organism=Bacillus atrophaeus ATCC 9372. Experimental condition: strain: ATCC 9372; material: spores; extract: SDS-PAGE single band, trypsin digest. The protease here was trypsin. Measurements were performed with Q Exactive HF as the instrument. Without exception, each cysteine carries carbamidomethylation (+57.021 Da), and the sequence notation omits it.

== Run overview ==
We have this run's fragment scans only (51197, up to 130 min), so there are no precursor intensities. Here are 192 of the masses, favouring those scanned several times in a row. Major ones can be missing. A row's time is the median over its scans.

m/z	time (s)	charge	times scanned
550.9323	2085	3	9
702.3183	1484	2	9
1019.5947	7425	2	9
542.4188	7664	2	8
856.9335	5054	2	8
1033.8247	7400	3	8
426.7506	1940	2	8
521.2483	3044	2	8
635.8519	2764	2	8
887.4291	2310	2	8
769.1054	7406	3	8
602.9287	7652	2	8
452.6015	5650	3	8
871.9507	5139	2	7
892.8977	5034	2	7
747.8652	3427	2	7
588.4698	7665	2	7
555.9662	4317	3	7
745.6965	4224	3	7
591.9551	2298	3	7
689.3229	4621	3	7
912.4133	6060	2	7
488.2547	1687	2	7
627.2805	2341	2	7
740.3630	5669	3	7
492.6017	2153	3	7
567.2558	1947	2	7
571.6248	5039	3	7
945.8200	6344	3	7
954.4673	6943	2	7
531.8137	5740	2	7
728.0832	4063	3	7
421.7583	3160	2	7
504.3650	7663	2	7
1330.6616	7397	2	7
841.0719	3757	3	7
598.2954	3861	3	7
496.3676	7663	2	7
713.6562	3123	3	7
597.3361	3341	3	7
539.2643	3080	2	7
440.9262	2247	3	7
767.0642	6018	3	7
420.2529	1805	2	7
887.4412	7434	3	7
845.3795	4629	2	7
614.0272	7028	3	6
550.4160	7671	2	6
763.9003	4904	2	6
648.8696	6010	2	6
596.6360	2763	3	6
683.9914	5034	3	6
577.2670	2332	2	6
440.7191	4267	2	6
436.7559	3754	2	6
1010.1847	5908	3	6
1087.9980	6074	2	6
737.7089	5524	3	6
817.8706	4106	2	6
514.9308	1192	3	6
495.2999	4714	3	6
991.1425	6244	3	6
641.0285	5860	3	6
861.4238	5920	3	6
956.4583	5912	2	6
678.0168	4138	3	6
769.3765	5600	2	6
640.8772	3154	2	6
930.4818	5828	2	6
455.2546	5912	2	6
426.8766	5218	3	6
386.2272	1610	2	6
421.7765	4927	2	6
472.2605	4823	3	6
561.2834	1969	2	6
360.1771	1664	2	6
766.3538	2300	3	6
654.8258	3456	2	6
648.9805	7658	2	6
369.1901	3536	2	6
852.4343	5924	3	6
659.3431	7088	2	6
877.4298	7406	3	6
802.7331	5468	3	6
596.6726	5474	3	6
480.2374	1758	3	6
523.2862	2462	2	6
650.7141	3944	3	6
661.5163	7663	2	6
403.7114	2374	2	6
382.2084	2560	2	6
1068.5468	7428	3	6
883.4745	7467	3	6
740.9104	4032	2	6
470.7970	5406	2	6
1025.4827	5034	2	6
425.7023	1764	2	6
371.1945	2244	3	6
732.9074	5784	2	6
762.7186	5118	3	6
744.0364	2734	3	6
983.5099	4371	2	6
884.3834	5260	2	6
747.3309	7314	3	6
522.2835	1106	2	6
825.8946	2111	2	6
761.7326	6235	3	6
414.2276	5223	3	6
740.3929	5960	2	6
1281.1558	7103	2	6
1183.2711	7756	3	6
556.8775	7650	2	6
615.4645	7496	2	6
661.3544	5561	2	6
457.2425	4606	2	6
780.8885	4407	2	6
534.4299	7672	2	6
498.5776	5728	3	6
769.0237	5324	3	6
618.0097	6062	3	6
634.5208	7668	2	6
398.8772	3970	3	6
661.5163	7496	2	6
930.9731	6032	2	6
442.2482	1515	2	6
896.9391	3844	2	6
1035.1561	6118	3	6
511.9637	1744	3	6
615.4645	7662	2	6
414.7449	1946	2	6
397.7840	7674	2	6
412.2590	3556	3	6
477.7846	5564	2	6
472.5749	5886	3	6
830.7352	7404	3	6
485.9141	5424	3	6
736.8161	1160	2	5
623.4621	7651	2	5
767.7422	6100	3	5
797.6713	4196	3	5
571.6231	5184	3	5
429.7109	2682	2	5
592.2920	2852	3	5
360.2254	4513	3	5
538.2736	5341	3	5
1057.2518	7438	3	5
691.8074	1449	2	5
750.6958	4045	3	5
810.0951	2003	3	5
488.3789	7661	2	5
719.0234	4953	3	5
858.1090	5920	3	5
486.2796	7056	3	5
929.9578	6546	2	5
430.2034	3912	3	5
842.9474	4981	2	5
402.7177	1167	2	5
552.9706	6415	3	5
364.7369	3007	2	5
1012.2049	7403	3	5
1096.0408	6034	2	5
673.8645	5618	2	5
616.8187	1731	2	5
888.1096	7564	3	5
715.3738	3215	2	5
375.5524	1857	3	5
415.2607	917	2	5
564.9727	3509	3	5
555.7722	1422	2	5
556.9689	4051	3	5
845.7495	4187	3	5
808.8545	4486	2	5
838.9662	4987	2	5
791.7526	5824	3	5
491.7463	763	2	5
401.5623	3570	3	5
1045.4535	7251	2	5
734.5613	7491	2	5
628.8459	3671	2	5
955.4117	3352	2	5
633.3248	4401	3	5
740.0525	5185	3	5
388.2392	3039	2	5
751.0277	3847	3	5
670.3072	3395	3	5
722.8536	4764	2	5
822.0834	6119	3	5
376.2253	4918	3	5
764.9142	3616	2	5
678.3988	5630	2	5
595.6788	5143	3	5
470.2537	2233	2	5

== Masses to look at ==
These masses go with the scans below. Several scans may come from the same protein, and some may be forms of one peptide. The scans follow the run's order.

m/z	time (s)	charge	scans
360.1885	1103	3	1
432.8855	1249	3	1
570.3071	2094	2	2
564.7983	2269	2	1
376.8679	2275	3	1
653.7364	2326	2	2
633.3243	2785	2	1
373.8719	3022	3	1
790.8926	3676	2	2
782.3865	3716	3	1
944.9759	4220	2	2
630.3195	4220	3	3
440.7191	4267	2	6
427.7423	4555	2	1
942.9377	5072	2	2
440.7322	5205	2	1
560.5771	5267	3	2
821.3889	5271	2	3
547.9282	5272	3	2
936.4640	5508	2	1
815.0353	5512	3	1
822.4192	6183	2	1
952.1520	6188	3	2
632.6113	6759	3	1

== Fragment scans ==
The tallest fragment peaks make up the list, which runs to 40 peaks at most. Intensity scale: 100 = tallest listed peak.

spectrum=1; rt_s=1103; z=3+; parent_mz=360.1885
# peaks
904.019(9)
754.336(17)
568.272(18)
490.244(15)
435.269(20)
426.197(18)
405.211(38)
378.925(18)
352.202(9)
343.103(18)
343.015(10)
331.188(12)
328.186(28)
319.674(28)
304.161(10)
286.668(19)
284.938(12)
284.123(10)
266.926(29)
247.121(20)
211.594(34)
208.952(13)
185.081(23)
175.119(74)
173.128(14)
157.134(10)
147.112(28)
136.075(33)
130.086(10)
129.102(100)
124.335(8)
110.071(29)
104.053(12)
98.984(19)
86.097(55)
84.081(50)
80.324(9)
Proposed peptide: VKPGEYTER
Estimated confidence: 99%
Also possible: n/a
From: 3'-5' exoribonuclease YhaM (yhaM, A0ABM5LUH6)
Peak assignments:
| m/z | ion |
|---|---|
| 84.081 | Imm-K-NH3 |
| 136.075 | Imm-Y |
| 175.119 | y1 |
| 284.123 | int. PGE |
| 304.161 | y2 |
| 405.211 | y3 |
| 426.197 | y7(2+) |
| 490.244 | y8(2+) |
| 568.272 | y4 |
| 754.336 | y6 |

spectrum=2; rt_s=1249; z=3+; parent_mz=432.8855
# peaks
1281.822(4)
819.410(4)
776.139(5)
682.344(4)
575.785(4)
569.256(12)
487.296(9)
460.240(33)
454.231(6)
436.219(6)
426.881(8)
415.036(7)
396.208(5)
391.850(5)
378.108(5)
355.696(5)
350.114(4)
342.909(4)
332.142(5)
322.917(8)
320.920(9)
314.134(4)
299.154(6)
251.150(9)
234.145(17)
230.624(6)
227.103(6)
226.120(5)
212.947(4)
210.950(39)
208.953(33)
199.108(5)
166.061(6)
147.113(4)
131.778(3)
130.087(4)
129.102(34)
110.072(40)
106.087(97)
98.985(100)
Proposed peptide: EDKVDIHPESK
Estimated confidence: 99%
Also possible: n/a
From: Quinol oxidase subunit 1 (BATR1942_17000, A0ABN3ZGD9)
Peak assignments:
| m/z | ion |
|---|---|
| 110.072 | Imm-H |
| 129.102 | y1-H2O |
| 130.087 | y1-NH3 |
| 147.113 | y1 |
| 230.624 | y4(2+) |
| 234.145 | y2 |
| 299.154 | y5(2+) |
| 314.134 | int. PES |
| 355.696 | y6(2+) |
| 426.881 | precursor-H2O(3+) |
| 454.231 | b4-H2O |
| 460.240 | y4 |
| 569.256 | b5-H2O |
| 682.344 | b6-H2O |

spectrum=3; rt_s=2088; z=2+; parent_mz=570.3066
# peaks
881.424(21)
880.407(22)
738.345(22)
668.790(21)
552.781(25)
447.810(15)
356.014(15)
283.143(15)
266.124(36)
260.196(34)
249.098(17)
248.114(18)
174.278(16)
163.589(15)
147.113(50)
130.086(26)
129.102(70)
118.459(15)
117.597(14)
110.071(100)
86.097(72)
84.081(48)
Proposed peptide: HQEETIAALK
Estimated confidence: 90%
Also possible: n/a
From: 5-methyltetrahydropteroyltriglutamate--homocysteine methyltransferase (metE, A0ABM5LVX2)
Peak assignments:
| m/z | ion |
|---|---|
| 84.081 | Imm-K-NH3 |
| 86.097 | Imm-L/I |
| 110.071 | Imm-H |
| 129.102 | y1-H2O |
| 130.086 | y1-NH3 |
| 147.113 | y1 |
| 248.114 | b2-H2O |
| 249.098 | b2-NH3 |
| 260.196 | y2 |
| 266.124 | b2 |
| 738.345 | b6 |
| 880.407 | b8 |

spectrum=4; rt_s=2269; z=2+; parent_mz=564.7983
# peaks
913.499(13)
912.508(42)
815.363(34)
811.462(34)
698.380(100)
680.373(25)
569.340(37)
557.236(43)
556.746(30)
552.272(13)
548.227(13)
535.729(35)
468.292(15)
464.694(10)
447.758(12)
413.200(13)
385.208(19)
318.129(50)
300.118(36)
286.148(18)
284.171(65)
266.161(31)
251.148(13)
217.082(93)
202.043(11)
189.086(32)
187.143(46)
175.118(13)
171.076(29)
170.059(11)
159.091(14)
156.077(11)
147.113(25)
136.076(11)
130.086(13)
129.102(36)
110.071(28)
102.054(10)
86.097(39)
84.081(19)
Proposed peptide: TDTIETAIHK
Estimated confidence: 99%
Also possible: n/a
From: Acetoin degradation regulation pathway protein (BATR1942_12660, A0ABN3ZBE6)
Peak assignments:
| m/z | ion |
|---|---|
| 84.081 | Imm-K-NH3 |
| 86.097 | Imm-L/I |
| 102.054 | Imm-E |
| 110.071 | Imm-H |
| 129.102 | y1-H2O |
| 130.086 | y1-NH3 |
| 147.113 | y1 |
| 189.086 | a2 |
| 217.082 | b2 |
| 251.148 | int. IH |
| 266.161 | y2-H2O |
| 284.171 | y2 |
| 300.118 | b3-H2O |
| 318.129 | b3 |
| 413.200 | b4-H2O |
| 447.758 | y8-H2O(2+) |
| 468.292 | y4 |
| 569.340 | y5 |
| 680.373 | y6-H2O |
| 698.380 | y6 |
| 811.462 | y7 |
| 912.508 | y8 |

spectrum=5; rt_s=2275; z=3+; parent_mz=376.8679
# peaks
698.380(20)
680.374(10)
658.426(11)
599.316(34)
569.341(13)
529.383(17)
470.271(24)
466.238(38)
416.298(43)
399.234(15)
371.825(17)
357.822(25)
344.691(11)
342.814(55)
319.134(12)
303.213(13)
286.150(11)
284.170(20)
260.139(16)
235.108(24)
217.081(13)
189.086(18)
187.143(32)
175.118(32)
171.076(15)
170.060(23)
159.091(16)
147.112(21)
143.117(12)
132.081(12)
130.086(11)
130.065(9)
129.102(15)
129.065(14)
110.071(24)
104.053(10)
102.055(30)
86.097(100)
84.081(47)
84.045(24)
The same neutral mass as scan 4, in a different charge state and at about the same time. Shared peaks include scan 4's b2, y1, y2, y5 and y6.
Proposed peptide: TDTIETAIHK
Estimated confidence: 99%
Also possible: n/a
From: Acetoin degradation regulation pathway protein (BATR1942_12660, A0ABN3ZBE6)
Peak assignments:
| m/z | ion |
|---|---|
| 84.045 | Imm-E-H2O |
| 84.081 | Imm-K-NH3 |
| 86.097 | Imm-L/I |
| 102.055 | Imm-E |
| 110.071 | Imm-H |
| 129.102 | y1-H2O |
| 130.086 | y1-NH3 |
| 147.112 | y1 |
| 189.086 | a2 |
| 217.081 | b2 |
| 284.170 | y2 |
| 569.341 | y5 |
| 680.374 | y6-H2O |
| 698.380 | y6 |

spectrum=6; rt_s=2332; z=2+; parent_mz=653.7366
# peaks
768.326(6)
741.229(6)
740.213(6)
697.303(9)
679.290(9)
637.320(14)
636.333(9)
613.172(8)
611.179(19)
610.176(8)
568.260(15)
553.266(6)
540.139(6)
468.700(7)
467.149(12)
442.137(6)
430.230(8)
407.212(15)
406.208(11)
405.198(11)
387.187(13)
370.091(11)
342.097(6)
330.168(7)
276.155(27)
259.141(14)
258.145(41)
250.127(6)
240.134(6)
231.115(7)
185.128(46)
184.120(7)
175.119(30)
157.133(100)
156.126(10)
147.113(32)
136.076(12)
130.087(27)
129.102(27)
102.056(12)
Proposed peptide: no reliable match

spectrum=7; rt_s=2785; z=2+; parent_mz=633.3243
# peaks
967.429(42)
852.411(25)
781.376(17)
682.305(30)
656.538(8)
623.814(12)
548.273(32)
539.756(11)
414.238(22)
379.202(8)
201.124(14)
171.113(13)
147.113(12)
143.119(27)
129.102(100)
Proposed peptide: GIKDAVSSEMTK
Estimated confidence: 99%
Also possible: n/a
From: 5-methyltetrahydropteroyltriglutamate--homocysteine methyltransferase (metE, A0ABM5LVX2)
Peak assignments:
| m/z | ion |
|---|---|
| 129.102 | y1-H2O |
| 143.119 | a2 |
| 147.113 | y1 |
| 171.113 | b2 |
| 379.202 | y3 |
| 414.238 | b4 |
| 539.756 | y10-NH3(2+) |
| 548.273 | y10(2+) |
| 682.305 | y6 |
| 781.376 | y7 |
| 852.411 | y8 |
| 967.429 | y9 |

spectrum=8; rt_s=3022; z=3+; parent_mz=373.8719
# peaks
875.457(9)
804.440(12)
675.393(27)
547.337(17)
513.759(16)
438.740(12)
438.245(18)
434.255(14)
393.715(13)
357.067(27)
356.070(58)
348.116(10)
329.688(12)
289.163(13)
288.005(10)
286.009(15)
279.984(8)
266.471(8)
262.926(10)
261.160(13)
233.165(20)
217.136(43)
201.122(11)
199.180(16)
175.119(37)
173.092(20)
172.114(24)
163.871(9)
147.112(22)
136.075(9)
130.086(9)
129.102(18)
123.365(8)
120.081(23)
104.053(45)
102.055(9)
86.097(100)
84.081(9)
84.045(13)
Proposed peptide: MIAEQIMKR
Estimated confidence: 99%
Also possible: n/a
From: Acetoin degradation regulation pathway protein (BATR1942_12660, A0ABN3ZBE6)
Peak assignments:
| m/z | ion |
|---|---|
| 84.045 | Imm-E-H2O |
| 84.081 | Imm-K-NH3 |
| 86.097 | Imm-L/I |
| 102.055 | Imm-E |
| 104.053 | Imm-M |
| 175.119 | y1 |
| 217.136 | a2 |
| 329.688 | y5-NH3(2+) |
| 393.715 | y6-H2O(2+) |
| 434.255 | y3 |
| 438.245 | y7(2+) |
| 547.337 | y4 |
| 675.393 | y5 |
| 804.440 | y6 |

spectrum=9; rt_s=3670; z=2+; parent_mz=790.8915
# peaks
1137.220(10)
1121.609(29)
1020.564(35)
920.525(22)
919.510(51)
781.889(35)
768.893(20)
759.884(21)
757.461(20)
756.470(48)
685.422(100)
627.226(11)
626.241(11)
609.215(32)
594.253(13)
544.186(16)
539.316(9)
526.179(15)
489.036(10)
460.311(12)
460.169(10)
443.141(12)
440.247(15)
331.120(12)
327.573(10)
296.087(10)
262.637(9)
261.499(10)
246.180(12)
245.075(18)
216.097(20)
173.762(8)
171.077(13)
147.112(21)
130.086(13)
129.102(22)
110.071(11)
Proposed peptide: QSDETTYAPQTIVK
Estimated confidence: 99%
Also possible: n/a
From: 3'-5' exoribonuclease YhaM (yhaM, A0ABM5LUH6)
Peak assignments:
| m/z | ion |
|---|---|
| 129.102 | y1-H2O |
| 130.086 | y1-NH3 |
| 147.112 | y1 |
| 216.097 | b2 |
| 245.075 | int. DE |
| 246.180 | y2 |
| 331.120 | b3 |
| 440.247 | int. PQTI |
| 443.141 | b4-NH3 |
| 460.169 | b4 |
| 460.311 | y4 |
| 539.316 | int. PQTIV |
| 544.186 | b5-NH3 |
| 685.422 | y6 |
| 756.470 | y7 |
| 781.889 | precursor-H2O(2+) |
| 919.510 | y8 |
| 1020.564 | y9 |
| 1121.609 | y10 |

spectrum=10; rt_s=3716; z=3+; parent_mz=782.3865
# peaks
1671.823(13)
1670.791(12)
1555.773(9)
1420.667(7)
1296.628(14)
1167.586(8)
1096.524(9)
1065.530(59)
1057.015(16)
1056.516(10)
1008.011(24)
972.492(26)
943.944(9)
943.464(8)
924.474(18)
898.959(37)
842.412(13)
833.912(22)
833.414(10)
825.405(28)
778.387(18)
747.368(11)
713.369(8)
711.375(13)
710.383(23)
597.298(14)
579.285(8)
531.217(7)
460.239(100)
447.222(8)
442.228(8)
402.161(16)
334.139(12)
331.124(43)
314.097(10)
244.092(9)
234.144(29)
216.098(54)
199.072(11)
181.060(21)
Proposed peptide: SQDAFLQMKEDKVDIHPESK
Estimated confidence: 99%
Also possible: n/a
From: Quinol oxidase subunit 1 (BATR1942_17000, A0ABN3ZGD9)
Peak assignments:
| m/z | ion |
|---|---|
| 199.072 | b2-NH3 |
| 216.098 | b2 |
| 234.144 | y2 |
| 244.092 | int. QD |
| 314.097 | b3-NH3 |
| 331.124 | b3 |
| 334.139 | int. DAF |
| 402.161 | b4 |
| 442.228 | y4-H2O |
| 447.222 | int. DAFL |
| 460.239 | y4 |
| 531.217 | b5-H2O |
| 579.285 | y5-H2O |
| 597.298 | y5 |
| 710.383 | y6 |
| 778.387 | y13(2+) |
| 825.405 | y7 |
| 833.414 | y14-H2O(2+) |
| 833.912 | y14-NH3(2+) |
| 842.412 | y14(2+) |
| 898.959 | y15(2+) |
| 924.474 | y8 |
| 943.464 | b16(2+) |
| 972.492 | y16(2+) |
| 1008.011 | y17(2+) |
| 1056.516 | b18(2+) |
| 1057.015 | y18-NH3(2+) |
| 1065.530 | y18(2+) |
| 1167.586 | y10 |
| 1296.628 | y11 |
| 1555.773 | y13 |

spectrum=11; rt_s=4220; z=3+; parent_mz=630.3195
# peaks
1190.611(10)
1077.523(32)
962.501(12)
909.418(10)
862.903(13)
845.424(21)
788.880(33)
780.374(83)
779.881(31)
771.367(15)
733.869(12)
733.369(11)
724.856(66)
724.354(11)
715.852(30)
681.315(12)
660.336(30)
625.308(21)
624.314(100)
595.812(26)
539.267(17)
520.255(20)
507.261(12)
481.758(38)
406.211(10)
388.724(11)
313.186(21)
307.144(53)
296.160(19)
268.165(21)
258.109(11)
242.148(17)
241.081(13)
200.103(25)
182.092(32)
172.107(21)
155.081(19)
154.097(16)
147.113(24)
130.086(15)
Proposed peptide: QAIQEEIDADRITVCK
Estimated confidence: 99%
Also possible: n/a
From: Processing protease (BATR1942_06235, A0ABM5LWW2)
Peak assignments:
| m/z | ion |
|---|---|
| 130.086 | y1-NH3 |
| 147.113 | y1 |
| 172.107 | a2 |
| 182.092 | b2-H2O |
| 200.103 | b2 |
| 242.148 | int. IQ |
| 258.109 | int. QE |
| 296.160 | b3-NH3 |
| 307.144 | y2 |
| 313.186 | b3 |
| 388.724 | y6(2+) |
| 406.211 | y3 |
| 481.758 | y8(2+) |
| 507.261 | y4 |
| 539.267 | y9(2+) |
| 595.812 | y10(2+) |
| 624.314 | precursor-H2O(3+) |
| 660.336 | y11(2+) |
| 681.315 | b6-H2O |
| 715.852 | y12-H2O(2+) |
| 724.856 | y12(2+) |
| 733.369 | b13-H2O(2+) |
| 733.869 | b13-NH3(2+) |
| 779.881 | y13-H2O(2+) |
| 780.374 | y13-NH3(2+) |
| 788.880 | y13(2+) |
| 845.424 | y14(2+) |
| 862.903 | b15-H2O(2+) |
| 909.418 | b8-H2O |
| 962.501 | y8 |
| 1077.523 | y9 |
| 1190.611 | y10 |

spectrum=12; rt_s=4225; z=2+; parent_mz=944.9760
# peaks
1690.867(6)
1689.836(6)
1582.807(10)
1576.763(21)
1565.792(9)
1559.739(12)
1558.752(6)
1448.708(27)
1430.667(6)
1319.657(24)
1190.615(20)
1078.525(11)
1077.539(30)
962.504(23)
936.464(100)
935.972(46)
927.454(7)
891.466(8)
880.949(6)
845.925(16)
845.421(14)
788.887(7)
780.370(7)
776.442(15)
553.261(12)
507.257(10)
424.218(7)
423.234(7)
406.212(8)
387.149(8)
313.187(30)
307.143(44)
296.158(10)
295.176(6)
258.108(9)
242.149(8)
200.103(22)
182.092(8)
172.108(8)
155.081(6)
Same neutral mass as scan 11, in a different charge state and at about the same time. Shared peaks include that scan's y2, y3, y4, y8, y9, y10, y13(2+) and y14(2+).
Proposed peptide: QAIQEEIDADRITVCK
Estimated confidence: 99%
Also possible: n/a
From: Processing protease (BATR1942_06235, A0ABM5LWW2)
Peak assignments:
| m/z | ion |
|---|---|
| 172.108 | a2 |
| 182.092 | b2-H2O |
| 200.103 | b2 |
| 242.149 | int. IQ |
| 258.108 | int. QE |
| 295.176 | b3-H2O |
| 296.158 | b3-NH3 |
| 307.143 | y2 |
| 313.187 | b3 |
| 387.149 | int. QEE |
| 406.212 | y3 |
| 423.234 | b4-H2O |
| 424.218 | b4-NH3 |
| 507.257 | y4 |
| 553.261 | b5-NH3 |
| 776.442 | y6 |
| 780.370 | y13-NH3(2+) |
| 788.887 | y13(2+) |
| 845.421 | y14(2+) |
| 845.925 | y14(2+) iso1 |
| 880.949 | y15(2+) |
| 891.466 | y7 |
| 927.454 | b8 |
| 935.972 | precursor-H2O(2+) |
| 936.464 | precursor-NH3(2+) |
| 962.504 | y8 |
| 1077.539 | y9 |
| 1190.615 | y10 |
| 1319.657 | y11 |
| 1430.667 | y12-H2O |
| 1448.708 | y12 |
| 1558.752 | y13-H2O |
| 1559.739 | y13-NH3 |
| 1565.792 | b14-NH3 |
| 1576.763 | y13 |
| 1582.807 | b14 |
| 1689.836 | y14 |

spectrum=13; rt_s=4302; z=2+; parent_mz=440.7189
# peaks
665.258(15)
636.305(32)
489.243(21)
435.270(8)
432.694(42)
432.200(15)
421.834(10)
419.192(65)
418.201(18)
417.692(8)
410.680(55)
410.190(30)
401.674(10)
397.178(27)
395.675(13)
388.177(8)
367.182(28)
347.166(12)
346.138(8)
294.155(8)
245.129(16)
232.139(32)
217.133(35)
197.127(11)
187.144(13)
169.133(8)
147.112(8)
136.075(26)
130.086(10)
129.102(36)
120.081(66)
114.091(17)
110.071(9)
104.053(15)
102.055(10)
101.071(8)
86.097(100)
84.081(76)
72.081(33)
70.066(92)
Proposed peptide: none found

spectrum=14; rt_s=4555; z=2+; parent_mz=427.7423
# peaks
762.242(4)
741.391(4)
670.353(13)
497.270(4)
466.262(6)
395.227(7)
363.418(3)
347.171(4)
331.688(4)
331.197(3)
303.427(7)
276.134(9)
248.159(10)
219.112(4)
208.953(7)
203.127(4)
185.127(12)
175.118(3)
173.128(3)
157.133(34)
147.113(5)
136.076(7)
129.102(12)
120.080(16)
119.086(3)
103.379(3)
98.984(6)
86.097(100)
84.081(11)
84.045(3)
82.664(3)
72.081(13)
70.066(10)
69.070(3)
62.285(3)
Proposed peptide: LAGFAFTK
Estimated confidence: 99%
Also possible: n/a
From: 5-methyltetrahydropteroyltriglutamate--homocysteine methyltransferase (metE, A0ABM5LVX2)
Peak assignments:
| m/z | ion |
|---|---|
| 84.081 | Imm-K-NH3 |
| 86.097 | Imm-L/I |
| 120.080 | Imm-F |
| 129.102 | y1-H2O |
| 147.113 | y1 |
| 157.133 | a2 |
| 185.127 | b2 |
| 219.112 | int. FA |
| 248.159 | y2 |
| 276.134 | int. AGF |
| 347.171 | int. AGFA |
| 395.227 | y3 |
| 466.262 | y4 |
| 670.353 | y6 |
| 741.391 | y7 |

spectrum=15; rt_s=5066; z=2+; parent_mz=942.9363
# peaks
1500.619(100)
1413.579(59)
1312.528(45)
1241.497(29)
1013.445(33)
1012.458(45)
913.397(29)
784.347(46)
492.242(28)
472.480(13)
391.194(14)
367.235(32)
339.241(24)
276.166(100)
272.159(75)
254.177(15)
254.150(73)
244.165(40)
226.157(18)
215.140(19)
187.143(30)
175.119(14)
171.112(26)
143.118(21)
Proposed peptide: not identified

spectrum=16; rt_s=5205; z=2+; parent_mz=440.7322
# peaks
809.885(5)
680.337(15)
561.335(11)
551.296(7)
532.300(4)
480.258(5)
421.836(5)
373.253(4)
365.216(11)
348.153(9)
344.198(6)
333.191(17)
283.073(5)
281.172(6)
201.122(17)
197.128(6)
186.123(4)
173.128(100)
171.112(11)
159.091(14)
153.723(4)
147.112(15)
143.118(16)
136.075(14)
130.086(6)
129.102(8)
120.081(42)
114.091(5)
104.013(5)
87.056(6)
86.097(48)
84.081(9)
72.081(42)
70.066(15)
Proposed peptide: SLEAFWK
Estimated confidence: 99%
Also possible: n/a
From: 5-methyltetrahydropteroyltriglutamate--homocysteine methyltransferase (metE, A0ABM5LVX2)
Peak assignments:
| m/z | ion |
|---|---|
| 84.081 | Imm-K-NH3 |
| 86.097 | Imm-L/I |
| 120.081 | Imm-F |
| 129.102 | y1-H2O |
| 130.086 | y1-NH3 |
| 147.112 | y1 |
| 159.091 | Imm-W |
| 173.128 | a2 |
| 201.122 | b2 |
| 333.191 | y2 |
| 348.153 | int. EAF |
| 480.258 | y3 |
| 551.296 | y4 |
| 680.337 | y5 |

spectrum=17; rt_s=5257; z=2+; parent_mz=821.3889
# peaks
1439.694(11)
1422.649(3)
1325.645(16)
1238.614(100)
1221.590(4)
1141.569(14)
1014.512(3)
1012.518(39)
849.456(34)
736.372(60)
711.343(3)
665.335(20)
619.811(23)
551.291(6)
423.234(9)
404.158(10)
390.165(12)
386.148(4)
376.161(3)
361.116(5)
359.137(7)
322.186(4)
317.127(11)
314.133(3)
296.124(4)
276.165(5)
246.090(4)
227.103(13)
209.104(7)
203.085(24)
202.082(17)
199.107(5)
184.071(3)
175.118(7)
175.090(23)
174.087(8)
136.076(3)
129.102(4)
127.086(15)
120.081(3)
Proposed peptide: AMNSPEYIANQFTR
Estimated confidence: 99%
Also possible: n/a
From: Processing protease (BATR1942_06235, A0ABM5LWW2)
Peak assignments:
| m/z | ion |
|---|---|
| 120.081 | Imm-F |
| 136.076 | Imm-Y |
| 174.087 | int. NS-CO |
| 175.090 | a2 |
| 175.118 | y1 |
| 184.071 | int. NS-H2O |
| 199.107 | int. PE-CO |
| 202.082 | int. NS |
| 203.085 | b2 |
| 227.103 | int. PE |
| 246.090 | int. MN |
| 276.165 | y2 |
| 296.124 | int. SPE-H2O |
| 314.133 | int. SPE |
| 317.127 | b3 |
| 376.161 | a4 |
| 386.148 | b4-H2O |
| 390.165 | int. PEY |
| 404.158 | b4 |
| 423.234 | y3 |
| 551.291 | y4 |
| 619.811 | y10(2+) |
| 665.335 | y5 |
| 711.343 | y12-H2O(2+) |
| 736.372 | y6 |
| 849.456 | y7 |
| 1012.518 | y8 |
| 1141.569 | y9 |
| 1221.590 | y10-NH3 |
| 1238.614 | y10 |
| 1325.645 | y11 |
| 1422.649 | y12-NH3 |
| 1439.694 | y12 |

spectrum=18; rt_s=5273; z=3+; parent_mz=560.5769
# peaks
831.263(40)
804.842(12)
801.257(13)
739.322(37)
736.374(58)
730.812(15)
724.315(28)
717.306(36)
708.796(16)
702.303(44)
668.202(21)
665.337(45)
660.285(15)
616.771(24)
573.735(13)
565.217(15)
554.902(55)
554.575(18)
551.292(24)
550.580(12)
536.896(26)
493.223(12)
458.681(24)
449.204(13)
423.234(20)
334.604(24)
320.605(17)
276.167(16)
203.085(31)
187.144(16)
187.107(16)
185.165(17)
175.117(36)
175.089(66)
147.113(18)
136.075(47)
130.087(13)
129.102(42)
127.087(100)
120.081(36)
Against scan 17, this peptide measures about 37.95 Da heavier. Shared peaks include that scan's b2, y1, y2, y3, y4, y5 and y6.
Proposed peptide: AMNSPEYIANQFTR with a calcium ion in place of two protons (+37.947 Da) (unlocalised)
Estimated confidence: 90%
Also possible: n/a
From: Processing protease (BATR1942_06235, A0ABM5LWW2)
Peak assignments:
| m/z | ion |
|---|---|
| 120.081 | Imm-F |
| 136.075 | Imm-Y |
| 175.089 | a2 |
| 175.117 | y1 |
| 203.085 | b2 |
| 276.167 | y2 |
| 423.234 | y3 |
| 536.896 | y13(3+) |
| 551.292 | y4 |
| 554.575 | precursor-H2O(3+) |
| 554.902 | precursor-NH3(3+) |
| 665.337 | y5 |
| 668.202 | b6 |
| 730.812 | y12-NH3(2+) |
| 736.374 | y6 |
| 739.322 | y12(2+) |
| 804.842 | y13(2+) |
| 831.263 | b7 |

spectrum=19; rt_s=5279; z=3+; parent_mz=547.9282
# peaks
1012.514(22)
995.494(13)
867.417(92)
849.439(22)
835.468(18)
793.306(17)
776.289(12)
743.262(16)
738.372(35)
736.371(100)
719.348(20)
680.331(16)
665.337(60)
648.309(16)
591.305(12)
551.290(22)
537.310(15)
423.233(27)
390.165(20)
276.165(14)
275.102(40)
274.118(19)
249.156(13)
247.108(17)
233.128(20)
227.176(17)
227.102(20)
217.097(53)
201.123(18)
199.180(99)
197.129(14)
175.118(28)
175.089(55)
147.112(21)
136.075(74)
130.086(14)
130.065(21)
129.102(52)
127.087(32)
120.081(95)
The same neutral mass as scan 17, at another charge and at about the same time. Recurring here: that scan's y1, y2, y3, y4, y5, y6 and y8.
Proposed peptide: AMNSPEYIANQFTR
Estimated confidence: 99%
Also possible: n/a
From: Processing protease (BATR1942_06235, A0ABM5LWW2)
Peak assignments:
| m/z | ion |
|---|---|
| 120.081 | Imm-F |
| 136.075 | Imm-Y |
| 175.089 | a2 |
| 175.118 | y1 |
| 227.102 | int. PE |
| 276.165 | y2 |
| 390.165 | int. PEY |
| 423.233 | y3 |
| 551.290 | y4 |
| 648.309 | y5-NH3 |
| 665.337 | y5 |
| 719.348 | y6-NH3 |
| 736.371 | y6 |
| 776.289 | b7-NH3 |
| 793.306 | b7 |
| 995.494 | y8-NH3 |
| 1012.514 | y8 |

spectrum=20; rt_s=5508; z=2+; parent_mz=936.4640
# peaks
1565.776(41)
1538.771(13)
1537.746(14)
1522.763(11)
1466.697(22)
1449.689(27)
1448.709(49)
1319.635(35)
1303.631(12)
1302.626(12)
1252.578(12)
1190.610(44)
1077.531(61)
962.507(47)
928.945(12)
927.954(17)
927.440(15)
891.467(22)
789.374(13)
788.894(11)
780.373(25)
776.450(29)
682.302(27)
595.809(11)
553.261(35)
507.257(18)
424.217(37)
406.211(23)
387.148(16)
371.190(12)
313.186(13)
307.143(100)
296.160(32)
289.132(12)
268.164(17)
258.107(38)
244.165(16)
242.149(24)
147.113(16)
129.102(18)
Relative to scan 11, this peptide measures about 17.02 Da lighter. The peaks in common include that scan's y1, y2, y3, y4, y8, y9, y10 and y10(2+). Moved by the same mass: that scan's b3 to 296.160.
Proposed peptide: [Gln->pyro-Glu]-QAIQEEIDADRITVCK
Estimated confidence: 99%
Also possible: n/a
From: Processing protease (BATR1942_06235, A0ABM5LWW2)
Peak assignments:
| m/z | ion |
|---|---|
| 129.102 | y1-H2O |
| 147.113 | y1 |
| 242.149 | int. IQ |
| 258.107 | int. QE |
| 268.164 | a3 |
| 289.132 | y2-H2O |
| 296.160 | b3 |
| 307.143 | y2 |
| 313.186 | int. AIQ |
| 371.190 | int. IQE |
| 387.148 | int. QEE |
| 406.211 | y3 |
| 424.217 | b4 |
| 507.257 | y4 |
| 553.261 | b5 |
| 595.809 | y10(2+) |
| 682.302 | b6 |
| 776.450 | y6 |
| 780.373 | y13-NH3(2+) |
| 891.467 | y7 |
| 927.954 | precursor-NH3(2+) |
| 962.507 | y8 |
| 1077.531 | y9 |
| 1190.610 | y10 |
| 1252.578 | b11 |
| 1302.626 | y11-NH3 |
| 1303.631 | y11-NH3 iso1 |
| 1448.709 | y12 |
| 1449.689 | b13-NH3 |
| 1466.697 | b13 |
| 1565.776 | b14 |

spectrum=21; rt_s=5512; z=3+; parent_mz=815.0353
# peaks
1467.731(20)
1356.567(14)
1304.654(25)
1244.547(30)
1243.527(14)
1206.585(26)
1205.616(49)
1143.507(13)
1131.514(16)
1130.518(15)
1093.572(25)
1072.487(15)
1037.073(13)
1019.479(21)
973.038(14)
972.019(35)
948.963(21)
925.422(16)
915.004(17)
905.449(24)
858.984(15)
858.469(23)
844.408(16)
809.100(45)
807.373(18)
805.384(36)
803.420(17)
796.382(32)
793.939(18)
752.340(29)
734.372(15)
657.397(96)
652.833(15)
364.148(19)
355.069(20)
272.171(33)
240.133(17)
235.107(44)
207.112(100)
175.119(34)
Proposed peptide: SFEYDNGYYVSVDEIKETER
Estimated confidence: 90%
Also possible: n/a
From: Quinol oxidase subunit 1 (BATR1942_17000, A0ABN3ZGD9)
Peak assignments:
| m/z | ion |
|---|---|
| 175.119 | y1 |
| 207.112 | a2 |
| 235.107 | b2 |
| 364.148 | b3 |
| 652.833 | y11(2+) |
| 734.372 | y12(2+) |
| 807.373 | y13-NH3(2+) |
| 844.408 | y14(2+) |
| 1205.616 | y10 |
| 1304.654 | y11 |
| 1467.731 | y12 |

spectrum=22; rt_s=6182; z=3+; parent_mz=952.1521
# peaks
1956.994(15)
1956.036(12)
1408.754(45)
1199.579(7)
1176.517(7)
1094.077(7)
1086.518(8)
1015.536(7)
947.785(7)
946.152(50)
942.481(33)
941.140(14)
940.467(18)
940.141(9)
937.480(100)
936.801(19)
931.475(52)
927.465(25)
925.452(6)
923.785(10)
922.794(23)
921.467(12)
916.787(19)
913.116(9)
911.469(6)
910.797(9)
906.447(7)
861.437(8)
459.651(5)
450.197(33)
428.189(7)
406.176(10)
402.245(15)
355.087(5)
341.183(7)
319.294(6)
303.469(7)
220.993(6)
Proposed peptide: none found

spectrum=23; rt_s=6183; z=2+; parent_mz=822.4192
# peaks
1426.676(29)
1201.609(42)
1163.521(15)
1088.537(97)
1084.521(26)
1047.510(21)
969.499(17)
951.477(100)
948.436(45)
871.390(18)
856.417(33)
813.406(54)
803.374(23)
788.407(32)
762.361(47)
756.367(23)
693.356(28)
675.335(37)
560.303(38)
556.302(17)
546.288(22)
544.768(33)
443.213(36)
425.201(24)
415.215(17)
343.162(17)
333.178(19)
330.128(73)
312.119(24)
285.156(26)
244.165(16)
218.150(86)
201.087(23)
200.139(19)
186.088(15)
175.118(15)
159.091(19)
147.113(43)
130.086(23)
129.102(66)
Proposed peptide: EAEILHYIDNLDAK
Estimated confidence: 99%
Also possible: n/a
From: 3'-5' exoribonuclease YhaM (yhaM, A0ABM5LUH6)
Peak assignments:
| m/z | ion |
|---|---|
| 129.102 | y1-H2O |
| 130.086 | y1-NH3 |
| 147.113 | y1 |
| 200.139 | y2-H2O |
| 201.087 | b2 |
| 218.150 | y2 |
| 312.119 | b3-H2O |
| 330.128 | b3 |
| 333.178 | y3 |
| 343.162 | int. IDN |
| 415.215 | a4 |
| 425.201 | b4-H2O |
| 443.213 | b4 |
| 544.768 | y9(2+) |
| 556.302 | b5 |
| 560.303 | y5 |
| 675.335 | y6 |
| 693.356 | b6 |
| 788.407 | y7 |
| 813.406 | precursor-H2O(2+) |
| 856.417 | b7 |
| 951.477 | y8 |
| 969.499 | b8 |
| 1084.521 | b9 |
| 1088.537 | y9 |
| 1201.609 | y10 |
| 1426.676 | b12 |
Likely also present: VGQVANYDKLTLDVWTDGSTGPK, charge 3, m/z 822.08; its peaks: y2 244.165, b3 285.156, y6 546.288, y8 762.361, y9 948.436, y10 1047.510

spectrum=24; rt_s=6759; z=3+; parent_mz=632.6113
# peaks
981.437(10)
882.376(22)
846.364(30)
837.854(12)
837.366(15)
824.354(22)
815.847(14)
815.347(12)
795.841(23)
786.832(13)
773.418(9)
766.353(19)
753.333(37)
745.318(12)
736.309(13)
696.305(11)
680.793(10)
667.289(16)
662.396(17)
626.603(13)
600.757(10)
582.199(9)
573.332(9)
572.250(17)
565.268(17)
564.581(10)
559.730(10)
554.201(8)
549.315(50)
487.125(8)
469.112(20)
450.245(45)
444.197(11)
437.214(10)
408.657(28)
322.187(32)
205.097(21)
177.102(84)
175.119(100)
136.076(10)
Proposed peptide: NEMMDTVTQYIFEM[Oxidation]K
Estimated confidence: 35%
Also possible: NEMM[Oxidation]DTVTQYIFEMK [15%]; NEM[Oxidation]MDTVTQYIFEMK [10%]
From: 3'-5' exoribonuclease YhaM (yhaM, A0ABM5LUH6), if the peptide is right
Peak assignments, assuming the first:
| m/z | ion |
|---|---|
| 136.076 | Imm-Y |
| 626.603 | precursor-H2O(3+) |
| 882.376 | y14-H2O(2+) |

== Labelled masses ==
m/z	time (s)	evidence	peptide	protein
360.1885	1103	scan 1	VKPGEYTER	yhaM
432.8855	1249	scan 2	EDKVDIHPESK	Quinol oxidase subunit 1 (A0ABN3ZGD9)
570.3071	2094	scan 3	HQEETIAALK	metE
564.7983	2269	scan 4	TDTIETAIHK	Acetoin degradation regulation pathway protein (A0ABN3ZBE6)
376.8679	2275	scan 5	TDTIETAIHK	Acetoin degradation regulation pathway protein (A0ABN3ZBE6)
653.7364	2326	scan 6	unknown	-
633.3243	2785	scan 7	GIKDAVSSEMTK	metE
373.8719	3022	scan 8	MIAEQIMKR	Acetoin degradation regulation pathway protein (A0ABN3ZBE6)
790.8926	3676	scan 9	QSDETTYAPQTIVK	yhaM
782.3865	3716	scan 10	SQDAFLQMKEDKVDIHPESK	Quinol oxidase subunit 1 (A0ABN3ZGD9)
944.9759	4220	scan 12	QAIQEEIDADRITVCK	Processing protease (A0ABM5LWW2)
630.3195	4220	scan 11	QAIQEEIDADRITVCK	Processing protease (A0ABM5LWW2)
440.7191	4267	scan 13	unknown	-
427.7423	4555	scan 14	LAGFAFTK	metE
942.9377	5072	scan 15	unknown	-
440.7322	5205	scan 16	SLEAFWK	metE
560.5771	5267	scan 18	AMNSPEYIANQFTR with a calcium ion in place of two protons (+37.947 Da); the site is not settled	Processing protease (A0ABM5LWW2)
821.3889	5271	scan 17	AMNSPEYIANQFTR	Processing protease (A0ABM5LWW2)
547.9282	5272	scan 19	AMNSPEYIANQFTR	Processing protease (A0ABM5LWW2)
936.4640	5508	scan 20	[Gln->pyro-Glu]-QAIQEEIDADRITVCK	Processing protease (A0ABM5LWW2)
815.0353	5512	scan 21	SFEYDNGYYVSVDEIKETER	Quinol oxidase subunit 1 (A0ABN3ZGD9)
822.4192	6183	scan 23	EAEILHYIDNLDAK	yhaM
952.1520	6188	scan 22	unknown	-
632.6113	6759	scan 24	NEMMDTVTQYIFEM[Oxidation]K (only a guess)	yhaM, if the peptide is right

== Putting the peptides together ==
- Scans 1, 9 and 23: 3 peptides of 3'-5' exoribonuclease YhaM (yhaM, A0ABM5LUH6). These scans cover residues 55-68, 266-279 and 290-298 of its 314 residues. Scan 24 may belong here too.
- Scans 2, 10 and 21: 3 peptides of Quinol oxidase subunit 1 (BATR1942_17000, A0ABN3ZGD9). These scans cover residues 557-576 and 626-645 of its 649 residues.
- Scans 3, 7, 14 and 16: 4 peptides of 5-methyltetrahydropteroyltriglutamate--homocysteine methyltransferase (metE, A0ABM5LVX2). These scans cover residues 23-29, 101-112, 502-509 and 736-745 of its 762 residues.
- Scans 4, 5 and 8: 2 peptides of Acetoin degradation regulation pathway protein (BATR1942_12660, A0ABN3ZBE6). These scans cover residues 1-9 and 17-26 of its 214 residues.
- Scans 11, 12, 17, 18, 19 and 20: 2 peptides of Processing protease (BATR1942_06235, A0ABM5LWW2). These scans cover residues 370-383 and 408-423 of its 428 residues.